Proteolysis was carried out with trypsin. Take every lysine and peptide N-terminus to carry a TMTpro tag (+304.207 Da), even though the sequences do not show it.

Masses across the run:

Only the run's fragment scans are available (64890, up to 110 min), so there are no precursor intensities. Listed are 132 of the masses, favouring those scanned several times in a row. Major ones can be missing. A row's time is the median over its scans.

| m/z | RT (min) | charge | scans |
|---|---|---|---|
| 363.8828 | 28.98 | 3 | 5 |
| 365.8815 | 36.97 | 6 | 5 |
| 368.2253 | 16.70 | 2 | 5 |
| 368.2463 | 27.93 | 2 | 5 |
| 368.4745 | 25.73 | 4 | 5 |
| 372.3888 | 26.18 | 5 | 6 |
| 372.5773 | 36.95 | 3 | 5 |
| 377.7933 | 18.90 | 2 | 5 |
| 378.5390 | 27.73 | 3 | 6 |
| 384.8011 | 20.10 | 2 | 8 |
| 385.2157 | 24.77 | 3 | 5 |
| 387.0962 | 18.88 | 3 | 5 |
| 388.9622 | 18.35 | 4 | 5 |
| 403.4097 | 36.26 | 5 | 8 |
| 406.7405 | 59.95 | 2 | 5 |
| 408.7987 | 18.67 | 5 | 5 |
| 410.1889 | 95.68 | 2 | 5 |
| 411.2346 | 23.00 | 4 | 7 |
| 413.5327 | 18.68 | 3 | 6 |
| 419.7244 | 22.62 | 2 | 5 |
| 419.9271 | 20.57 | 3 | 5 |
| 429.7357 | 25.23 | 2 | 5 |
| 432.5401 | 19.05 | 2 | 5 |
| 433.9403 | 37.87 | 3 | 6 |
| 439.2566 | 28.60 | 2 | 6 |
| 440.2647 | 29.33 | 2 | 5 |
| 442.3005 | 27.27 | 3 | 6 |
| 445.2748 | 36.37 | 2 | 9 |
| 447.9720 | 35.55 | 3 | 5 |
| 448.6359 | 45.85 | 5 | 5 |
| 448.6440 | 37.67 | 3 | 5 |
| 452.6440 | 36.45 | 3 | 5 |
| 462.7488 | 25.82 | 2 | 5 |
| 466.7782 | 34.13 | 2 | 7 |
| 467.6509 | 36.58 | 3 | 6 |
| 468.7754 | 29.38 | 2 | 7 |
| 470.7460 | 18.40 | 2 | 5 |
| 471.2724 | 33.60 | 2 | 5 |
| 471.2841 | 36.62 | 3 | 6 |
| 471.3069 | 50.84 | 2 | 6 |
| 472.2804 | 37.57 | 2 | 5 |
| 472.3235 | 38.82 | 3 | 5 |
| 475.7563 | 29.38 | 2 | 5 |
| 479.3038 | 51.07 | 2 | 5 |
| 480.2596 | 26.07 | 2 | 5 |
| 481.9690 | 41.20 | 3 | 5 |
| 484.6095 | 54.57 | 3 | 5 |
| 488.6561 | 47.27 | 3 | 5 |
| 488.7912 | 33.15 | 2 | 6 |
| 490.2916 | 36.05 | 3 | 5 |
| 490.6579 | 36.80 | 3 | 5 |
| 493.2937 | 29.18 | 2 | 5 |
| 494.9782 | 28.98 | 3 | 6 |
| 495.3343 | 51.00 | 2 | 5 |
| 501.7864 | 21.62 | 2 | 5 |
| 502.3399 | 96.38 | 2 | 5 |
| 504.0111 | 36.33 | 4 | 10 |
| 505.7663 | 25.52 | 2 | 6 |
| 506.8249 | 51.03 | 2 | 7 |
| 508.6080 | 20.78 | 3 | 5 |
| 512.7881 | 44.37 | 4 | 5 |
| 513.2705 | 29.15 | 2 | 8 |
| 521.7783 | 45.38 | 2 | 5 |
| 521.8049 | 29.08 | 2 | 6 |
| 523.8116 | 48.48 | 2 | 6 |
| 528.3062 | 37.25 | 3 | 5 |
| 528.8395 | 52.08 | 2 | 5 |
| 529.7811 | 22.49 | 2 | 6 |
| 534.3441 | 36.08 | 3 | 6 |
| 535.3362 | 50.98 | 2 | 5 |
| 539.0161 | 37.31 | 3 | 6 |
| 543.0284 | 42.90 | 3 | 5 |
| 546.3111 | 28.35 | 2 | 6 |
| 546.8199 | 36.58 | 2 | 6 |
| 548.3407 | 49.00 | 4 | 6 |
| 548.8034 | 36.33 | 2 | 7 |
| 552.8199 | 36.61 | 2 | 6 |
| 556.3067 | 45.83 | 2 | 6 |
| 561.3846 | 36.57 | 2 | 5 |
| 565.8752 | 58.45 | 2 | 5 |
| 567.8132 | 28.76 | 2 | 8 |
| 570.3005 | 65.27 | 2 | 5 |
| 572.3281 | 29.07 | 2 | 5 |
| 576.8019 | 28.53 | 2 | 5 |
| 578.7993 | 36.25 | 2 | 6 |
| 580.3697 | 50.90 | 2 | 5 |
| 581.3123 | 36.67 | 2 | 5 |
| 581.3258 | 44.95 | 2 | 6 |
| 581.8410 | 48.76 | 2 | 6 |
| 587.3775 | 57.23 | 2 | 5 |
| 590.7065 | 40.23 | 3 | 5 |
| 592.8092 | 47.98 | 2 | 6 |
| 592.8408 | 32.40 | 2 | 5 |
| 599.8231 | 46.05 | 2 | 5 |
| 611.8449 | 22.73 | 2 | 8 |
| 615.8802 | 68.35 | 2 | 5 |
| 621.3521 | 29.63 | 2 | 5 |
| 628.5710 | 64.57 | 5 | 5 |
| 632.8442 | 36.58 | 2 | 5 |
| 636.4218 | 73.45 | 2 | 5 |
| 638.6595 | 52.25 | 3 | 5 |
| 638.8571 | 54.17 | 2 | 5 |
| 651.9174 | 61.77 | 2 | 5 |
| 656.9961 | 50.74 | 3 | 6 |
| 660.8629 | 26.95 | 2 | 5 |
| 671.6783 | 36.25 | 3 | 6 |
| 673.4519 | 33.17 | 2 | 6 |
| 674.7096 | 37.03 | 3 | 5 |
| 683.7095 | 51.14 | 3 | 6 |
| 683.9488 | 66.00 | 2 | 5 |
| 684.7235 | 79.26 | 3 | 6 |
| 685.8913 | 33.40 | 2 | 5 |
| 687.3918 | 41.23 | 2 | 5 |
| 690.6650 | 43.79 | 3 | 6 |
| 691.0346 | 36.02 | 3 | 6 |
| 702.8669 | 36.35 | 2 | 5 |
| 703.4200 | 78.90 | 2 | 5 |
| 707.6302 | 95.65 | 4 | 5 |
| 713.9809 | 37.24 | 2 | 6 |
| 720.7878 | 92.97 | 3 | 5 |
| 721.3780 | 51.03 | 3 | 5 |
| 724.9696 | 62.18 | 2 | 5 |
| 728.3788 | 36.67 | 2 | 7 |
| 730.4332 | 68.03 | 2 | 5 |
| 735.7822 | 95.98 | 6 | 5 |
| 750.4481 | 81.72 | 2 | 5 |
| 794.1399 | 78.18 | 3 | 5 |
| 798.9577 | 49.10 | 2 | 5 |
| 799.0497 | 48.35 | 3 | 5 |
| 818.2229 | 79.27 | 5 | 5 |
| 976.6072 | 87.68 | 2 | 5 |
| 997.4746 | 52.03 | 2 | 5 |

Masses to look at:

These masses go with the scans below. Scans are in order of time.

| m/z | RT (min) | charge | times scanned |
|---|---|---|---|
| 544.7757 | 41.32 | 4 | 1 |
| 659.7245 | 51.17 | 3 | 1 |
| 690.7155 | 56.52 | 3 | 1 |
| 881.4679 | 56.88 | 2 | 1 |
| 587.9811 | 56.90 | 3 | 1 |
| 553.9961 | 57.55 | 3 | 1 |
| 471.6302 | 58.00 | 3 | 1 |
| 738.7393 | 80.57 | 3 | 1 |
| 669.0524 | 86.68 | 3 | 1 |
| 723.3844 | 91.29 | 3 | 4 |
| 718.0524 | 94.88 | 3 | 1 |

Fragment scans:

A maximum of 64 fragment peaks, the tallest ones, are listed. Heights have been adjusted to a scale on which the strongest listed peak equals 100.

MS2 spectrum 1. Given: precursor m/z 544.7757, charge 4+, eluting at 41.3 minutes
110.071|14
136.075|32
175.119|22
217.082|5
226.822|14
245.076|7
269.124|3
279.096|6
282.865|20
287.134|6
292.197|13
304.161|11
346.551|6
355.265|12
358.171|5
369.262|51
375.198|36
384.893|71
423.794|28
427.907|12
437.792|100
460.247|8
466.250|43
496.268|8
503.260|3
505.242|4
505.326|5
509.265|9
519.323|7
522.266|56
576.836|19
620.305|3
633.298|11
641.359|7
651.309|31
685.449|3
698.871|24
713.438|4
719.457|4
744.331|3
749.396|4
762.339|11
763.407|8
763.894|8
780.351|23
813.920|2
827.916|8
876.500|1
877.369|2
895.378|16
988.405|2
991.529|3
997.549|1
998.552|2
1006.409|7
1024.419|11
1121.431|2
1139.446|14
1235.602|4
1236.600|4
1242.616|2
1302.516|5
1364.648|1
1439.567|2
Candidates:
1) KHYDEDEEFAER	99%
Assignments:
- imm H, 110.071
- imm Y, 136.075
- y1, 175.119
- int(DE-CO), 217.082
- int(DE), 245.076
- int(YD), 279.096
- y2-NH3, 287.134
- b2(3+), 292.197
- y2, 304.161
- b3(3+), 346.551
- y3-NH3, 358.171
- b1(2+), 369.262
- y3, 375.198
- b4(3+), 384.893
- b5(3+), 427.907
- b2(2+), 437.792
- b6(3+), 466.250
- y4-NH3, 505.242
- b7(3+), 509.265
- b3(2+), 519.323
- y4, 522.266
- b4(2+), 576.836
- y5-H2O, 633.298
- b5(2+), 641.359
- y5, 651.309
- b6(2+), 698.871
- y6-H2O, 762.339
- y6, 780.351
- b8(2+), 827.916
- y7-H2O, 877.369
- y7, 895.378
- y8-H2O, 1006.409
- y8, 1024.419
- y9-H2O, 1121.431
- y9, 1139.446
- y10, 1302.516
- y11, 1439.567

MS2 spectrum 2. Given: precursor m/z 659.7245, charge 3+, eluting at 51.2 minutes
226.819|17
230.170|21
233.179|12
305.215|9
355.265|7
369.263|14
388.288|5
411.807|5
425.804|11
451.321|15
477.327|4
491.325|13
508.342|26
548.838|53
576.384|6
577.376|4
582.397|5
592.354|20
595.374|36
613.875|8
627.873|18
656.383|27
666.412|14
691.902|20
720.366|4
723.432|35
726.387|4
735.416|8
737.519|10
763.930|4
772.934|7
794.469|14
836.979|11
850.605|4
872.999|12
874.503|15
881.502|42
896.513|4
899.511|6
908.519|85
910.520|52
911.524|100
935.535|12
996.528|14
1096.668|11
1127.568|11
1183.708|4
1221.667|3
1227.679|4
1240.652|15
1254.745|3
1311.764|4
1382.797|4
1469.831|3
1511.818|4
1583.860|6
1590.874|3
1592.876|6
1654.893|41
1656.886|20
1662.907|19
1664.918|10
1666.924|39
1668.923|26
Candidates:
1) KLMDSAGASGK	99%
Assignments:
- whole tag, 305.215
- b1(2+), 369.263
- b2(2+), 425.804
- y1, 451.321
- b3(2+), 491.325
- y2, 508.342
- b4(2+), 548.838
- b5(2+), 592.354
- y3, 595.374
- b6(2+), 627.873
- b7(2+), 656.383
- y4, 666.412
- b8(2+), 691.902
- y5, 723.432
- b9(2+), 735.416
- b1, 737.519
- b10(2+), 763.930
- y6, 794.469
- b2, 850.605
- y7, 881.502
- y8, 996.528
- b4, 1096.668
- y9, 1127.568
- b5, 1183.708
- y10, 1240.652
- b6, 1254.745
- b7, 1311.764
- b8, 1382.797
- b9, 1469.831

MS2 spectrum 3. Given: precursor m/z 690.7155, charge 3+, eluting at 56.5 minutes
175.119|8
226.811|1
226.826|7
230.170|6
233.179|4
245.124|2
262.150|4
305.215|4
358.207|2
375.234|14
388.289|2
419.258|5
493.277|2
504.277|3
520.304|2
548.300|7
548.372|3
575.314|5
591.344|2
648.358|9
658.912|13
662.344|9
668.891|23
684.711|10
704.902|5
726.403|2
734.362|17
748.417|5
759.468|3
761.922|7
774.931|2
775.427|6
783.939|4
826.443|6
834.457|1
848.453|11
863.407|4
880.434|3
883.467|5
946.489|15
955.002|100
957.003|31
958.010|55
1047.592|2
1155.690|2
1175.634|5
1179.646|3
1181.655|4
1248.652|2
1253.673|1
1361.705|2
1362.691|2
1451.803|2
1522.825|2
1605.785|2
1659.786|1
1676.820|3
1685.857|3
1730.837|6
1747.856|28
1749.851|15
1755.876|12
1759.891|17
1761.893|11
Candidates:
1) NEADEKLSAELSR	99%
Assignments:
- y1, 175.119
- y2-NH3, 245.124
- y2, 262.150
- whole tag, 305.215
- y3-NH3, 358.207
- y3, 375.234
- b1, 419.258
- y4, 504.277
- a2, 520.304
- b2, 548.300
- y5, 575.314
- a3, 591.344
- b6(2+), 648.358
- y6, 662.344
- y9(2+), 668.891
- precursor-H2O(3+), 684.711
- b7(2+), 704.902
- y10(2+), 726.403
- b4, 734.362
- b8(2+), 748.417
- y11(2+), 761.922
- b9-H2O(2+), 774.931
- y7, 775.427
- b9(2+), 783.939
- y12(2+), 826.443
- b10(2+), 848.453
- b5, 863.407
- y10, 1451.803
- y11, 1522.825

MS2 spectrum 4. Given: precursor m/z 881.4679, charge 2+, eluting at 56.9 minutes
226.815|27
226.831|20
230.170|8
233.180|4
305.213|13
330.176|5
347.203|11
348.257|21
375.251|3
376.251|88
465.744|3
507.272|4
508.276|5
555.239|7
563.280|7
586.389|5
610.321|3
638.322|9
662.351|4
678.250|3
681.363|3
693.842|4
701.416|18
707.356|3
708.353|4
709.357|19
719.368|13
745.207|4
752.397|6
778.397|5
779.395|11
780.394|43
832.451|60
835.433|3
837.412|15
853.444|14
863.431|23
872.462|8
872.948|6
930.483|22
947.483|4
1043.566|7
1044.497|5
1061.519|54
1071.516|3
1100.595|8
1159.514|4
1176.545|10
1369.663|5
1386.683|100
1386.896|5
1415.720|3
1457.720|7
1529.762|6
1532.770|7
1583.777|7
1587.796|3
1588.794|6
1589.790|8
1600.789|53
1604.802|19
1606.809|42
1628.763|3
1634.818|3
Candidates:
1) APLDNDIGVSEATR	99%
Assignments:
- whole tag, 305.213
- y3-NH3, 330.176
- y3, 347.203
- a1, 348.257
- b1, 376.251
- int(PLDND), 555.239
- y5, 563.280
- b3, 586.389
- y6, 662.351
- y13(2+), 693.842
- b4, 701.416
- y7, 719.368
- y8, 832.451
- precursor-H2O(2+), 872.462
- precursor-NH3(2+), 872.948
- b6, 930.483
- y9, 947.483
- b7, 1043.566
- y10-NH3, 1044.497
- y10, 1061.519
- b8, 1100.595
- y11-NH3, 1159.514
- y11, 1176.545
- y13-NH3, 1369.663
- y13, 1386.683
- b11, 1415.720
- b13, 1587.796

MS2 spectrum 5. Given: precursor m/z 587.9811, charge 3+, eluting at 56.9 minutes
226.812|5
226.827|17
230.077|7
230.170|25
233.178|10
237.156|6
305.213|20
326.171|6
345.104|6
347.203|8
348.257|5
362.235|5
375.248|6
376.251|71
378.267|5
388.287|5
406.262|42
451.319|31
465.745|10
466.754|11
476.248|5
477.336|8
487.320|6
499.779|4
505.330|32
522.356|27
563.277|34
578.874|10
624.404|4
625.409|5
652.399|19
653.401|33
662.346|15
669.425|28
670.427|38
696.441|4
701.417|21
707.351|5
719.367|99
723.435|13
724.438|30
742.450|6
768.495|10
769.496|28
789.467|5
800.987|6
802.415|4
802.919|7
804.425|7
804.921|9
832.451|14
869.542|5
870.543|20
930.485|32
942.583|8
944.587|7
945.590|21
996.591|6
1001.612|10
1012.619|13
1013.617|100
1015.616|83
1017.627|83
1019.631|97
Same neutral mass as scan 4, at another charge and at about the same time. Recurring here: that scan's b1, b4, b6, y3, y5, y6, y7 and y8.
Candidates:
1) APLDNDIGVSEATR	99%
Assignments:
- whole tag, 305.213
- int(PLD), 326.171
- int(DND), 345.104
- y3, 347.203
- a1, 348.257
- b1, 376.251
- y4, 476.248
- y5, 563.277
- y6, 662.346
- b4, 701.417
- y7, 719.367
- y8, 832.451
- b6, 930.485

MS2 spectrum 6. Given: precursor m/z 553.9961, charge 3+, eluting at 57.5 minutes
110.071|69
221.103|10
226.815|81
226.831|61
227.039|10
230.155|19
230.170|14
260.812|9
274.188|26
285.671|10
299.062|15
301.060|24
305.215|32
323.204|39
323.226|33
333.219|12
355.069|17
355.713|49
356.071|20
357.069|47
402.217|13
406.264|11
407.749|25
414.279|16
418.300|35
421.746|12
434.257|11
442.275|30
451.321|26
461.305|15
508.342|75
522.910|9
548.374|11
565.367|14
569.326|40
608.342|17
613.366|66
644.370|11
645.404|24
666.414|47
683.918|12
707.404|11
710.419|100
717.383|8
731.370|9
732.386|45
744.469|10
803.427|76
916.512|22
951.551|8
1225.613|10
Candidates:
1) TYYAIVHGK	99%
Assignments:
- imm H, 110.071
- whole tag, 305.215
- y3(2+), 323.204
- b1, 406.264
- y1, 451.321
- y2, 508.342
- b2, 569.326
- y3, 645.404
- b3, 732.386
- y4, 744.469
- b4, 803.427
- b5, 916.512

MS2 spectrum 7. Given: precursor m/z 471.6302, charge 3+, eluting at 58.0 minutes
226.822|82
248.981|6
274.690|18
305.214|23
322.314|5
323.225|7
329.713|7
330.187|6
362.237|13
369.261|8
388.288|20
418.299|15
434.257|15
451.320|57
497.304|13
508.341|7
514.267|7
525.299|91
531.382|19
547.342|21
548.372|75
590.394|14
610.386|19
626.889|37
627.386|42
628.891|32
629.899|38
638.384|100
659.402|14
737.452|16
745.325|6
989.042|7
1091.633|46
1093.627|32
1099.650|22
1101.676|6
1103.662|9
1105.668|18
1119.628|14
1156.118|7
Candidates:
1) GYLVQPK	98%
Assignments:
- y2(2+), 274.690
- whole tag, 305.214
- b1, 362.237
- y1, 451.320
- a2, 497.304
- b2, 525.299
- y2, 548.372
- a3, 610.386
- b3, 638.384
- y3-NH3, 659.402
- b4, 737.452

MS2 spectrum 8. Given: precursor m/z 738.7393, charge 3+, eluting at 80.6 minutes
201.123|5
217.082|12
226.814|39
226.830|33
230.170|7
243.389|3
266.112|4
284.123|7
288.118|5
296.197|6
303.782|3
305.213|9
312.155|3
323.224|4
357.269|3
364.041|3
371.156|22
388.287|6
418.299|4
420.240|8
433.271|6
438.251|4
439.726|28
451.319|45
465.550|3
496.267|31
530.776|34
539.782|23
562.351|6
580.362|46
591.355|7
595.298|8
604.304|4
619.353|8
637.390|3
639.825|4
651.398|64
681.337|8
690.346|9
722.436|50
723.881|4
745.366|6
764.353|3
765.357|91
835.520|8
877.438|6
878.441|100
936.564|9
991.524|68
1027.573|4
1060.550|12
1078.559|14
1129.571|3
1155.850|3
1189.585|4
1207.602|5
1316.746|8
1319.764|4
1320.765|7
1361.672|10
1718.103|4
Candidates:
1) DTEDIISEATLAAEK	99%
Assignments:
- int(IS), 201.123
- int(SE), 217.082
- int(SEA), 288.118
- whole tag, 305.213
- b1, 420.240
- y1, 451.319
- y2-H2O, 562.351
- y2, 580.362
- y3, 651.398
- y4, 722.436
- b4, 765.357
- y5, 835.520
- b5, 878.441
- y6, 936.564
- b6, 991.524
- b7-H2O, 1060.550
- b7, 1078.559
- b8-H2O, 1189.585
- b8, 1207.602
- b10-H2O, 1361.672

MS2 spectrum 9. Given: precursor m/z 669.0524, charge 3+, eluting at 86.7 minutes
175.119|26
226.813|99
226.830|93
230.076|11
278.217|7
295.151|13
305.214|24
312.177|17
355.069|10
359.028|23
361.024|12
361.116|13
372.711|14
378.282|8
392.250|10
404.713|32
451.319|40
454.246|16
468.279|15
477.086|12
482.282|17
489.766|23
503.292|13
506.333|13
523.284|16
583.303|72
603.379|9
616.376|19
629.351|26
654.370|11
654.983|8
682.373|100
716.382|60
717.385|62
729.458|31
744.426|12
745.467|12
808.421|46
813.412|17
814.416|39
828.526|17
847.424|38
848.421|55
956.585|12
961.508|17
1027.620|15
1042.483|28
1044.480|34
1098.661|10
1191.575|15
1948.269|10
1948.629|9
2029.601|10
Candidates:
1) AM[Oxidation]LGDVAAQVLLLQSR	99%
Assignments:
- y1, 175.119
- whole tag, 305.214
- y4, 503.292
- b2, 523.284
- y5, 616.376
- y6, 729.458
- b5, 808.421
- y7, 828.526
- y8, 956.585
- y9, 1027.620
- y10, 1098.661
Likely co-fragmented peptide: YDVMNDLMSFGIHR/3 at m/z 668.00, with y2 312.177, y4 482.282, b2 583.303, y5 629.351, b3 682.373, y6 716.382, b4 813.412, y7 847.424, b6 1042.483

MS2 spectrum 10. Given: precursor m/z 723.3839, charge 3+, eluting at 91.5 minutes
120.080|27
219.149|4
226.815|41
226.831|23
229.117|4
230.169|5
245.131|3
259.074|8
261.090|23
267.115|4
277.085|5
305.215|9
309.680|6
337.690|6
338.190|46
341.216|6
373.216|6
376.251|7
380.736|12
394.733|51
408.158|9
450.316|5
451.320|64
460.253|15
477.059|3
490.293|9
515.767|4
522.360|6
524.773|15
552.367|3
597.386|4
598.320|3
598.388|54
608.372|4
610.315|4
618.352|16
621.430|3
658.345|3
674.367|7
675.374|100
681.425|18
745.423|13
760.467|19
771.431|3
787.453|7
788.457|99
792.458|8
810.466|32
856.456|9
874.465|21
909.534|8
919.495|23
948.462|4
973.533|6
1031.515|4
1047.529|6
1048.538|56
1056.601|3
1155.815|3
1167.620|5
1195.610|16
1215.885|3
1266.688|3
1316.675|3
Candidates:
1) ANQGIMEFVEM[Oxidation]FK	99%
Assignments:
- imm F, 120.080
- int(VE), 229.117
- int(IM), 245.131
- int(EM[Oxidation]-H2O), 259.074
- int(ME), 261.090
- int(EM[Oxidation]), 277.085
- whole tag, 305.215
- y3-CH4SO(2+), 341.216
- y3(2+), 373.216
- b1, 376.251
- int(MEF), 408.158
- y1, 451.320
- b2, 490.293
- y2, 598.388
- b3, 618.352
- b4-NH3, 658.345
- b4, 675.374
- y3-CH4SO, 681.425
- y3, 745.423
- a5, 760.467
- b5-NH3, 771.431
- b5, 788.457
- y4-CH4SO, 810.466
- y4-H2O, 856.456
- y4, 874.465
- y5-CH4SO, 909.534
- b6, 919.495
- y5, 973.533
- b7-NH3, 1031.515
- b7, 1048.538
- y6-CH4SO, 1056.601
- a8, 1167.620
- b8, 1195.610

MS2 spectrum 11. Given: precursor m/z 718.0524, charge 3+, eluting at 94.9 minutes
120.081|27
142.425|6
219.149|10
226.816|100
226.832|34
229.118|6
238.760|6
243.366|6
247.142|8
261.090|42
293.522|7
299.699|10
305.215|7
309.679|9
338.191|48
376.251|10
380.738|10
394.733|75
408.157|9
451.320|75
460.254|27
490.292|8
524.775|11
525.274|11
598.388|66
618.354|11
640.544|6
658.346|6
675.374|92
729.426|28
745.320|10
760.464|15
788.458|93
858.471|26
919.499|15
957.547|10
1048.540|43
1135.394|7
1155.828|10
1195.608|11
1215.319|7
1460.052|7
Against scan 10, this peptide measures about 15.99 Da lighter. The peaks in common include scan 10's b3, b4, b5, b6, b7, b8, y1 and y2. Shifted by that mass: scan 10's y3 to 729.426, y4 to 858.471, y5 to 957.547.
Candidates:
1) ANQGIMEFVEMFK	99%
Assignments:
- imm F, 120.081
- int(FV-CO), 219.149
- int(VE), 229.118
- int(FV), 247.142
- int(ME), 261.090
- y2(2+), 299.699
- whole tag, 305.215
- b1, 376.251
- int(MEF), 408.157
- y1, 451.320
- b2, 490.292
- y2, 598.388
- b3, 618.354
- b4-NH3, 658.346
- b4, 675.374
- y3, 729.426
- a5, 760.464
- b5, 788.458
- y4, 858.471
- b6, 919.499
- y5, 957.547
- b7, 1048.540
- b8, 1195.608

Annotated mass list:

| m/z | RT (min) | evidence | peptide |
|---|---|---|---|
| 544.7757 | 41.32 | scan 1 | KHYDEDEEFAER |
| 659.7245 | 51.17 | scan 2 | KLMDSAGASGK |
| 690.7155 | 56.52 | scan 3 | NEADEKLSAELSR |
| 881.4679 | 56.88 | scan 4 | APLDNDIGVSEATR |
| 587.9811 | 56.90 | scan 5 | APLDNDIGVSEATR |
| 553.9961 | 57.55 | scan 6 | TYYAIVHGK |
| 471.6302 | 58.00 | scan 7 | GYLVQPK |
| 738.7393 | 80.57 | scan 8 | DTEDIISEATLAAEK |
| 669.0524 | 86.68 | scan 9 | AM[Oxidation]LGDVAAQVLLLQSR |
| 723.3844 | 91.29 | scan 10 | ANQGIMEFVEM[Oxidation]FK |
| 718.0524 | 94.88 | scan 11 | ANQGIMEFVEMFK |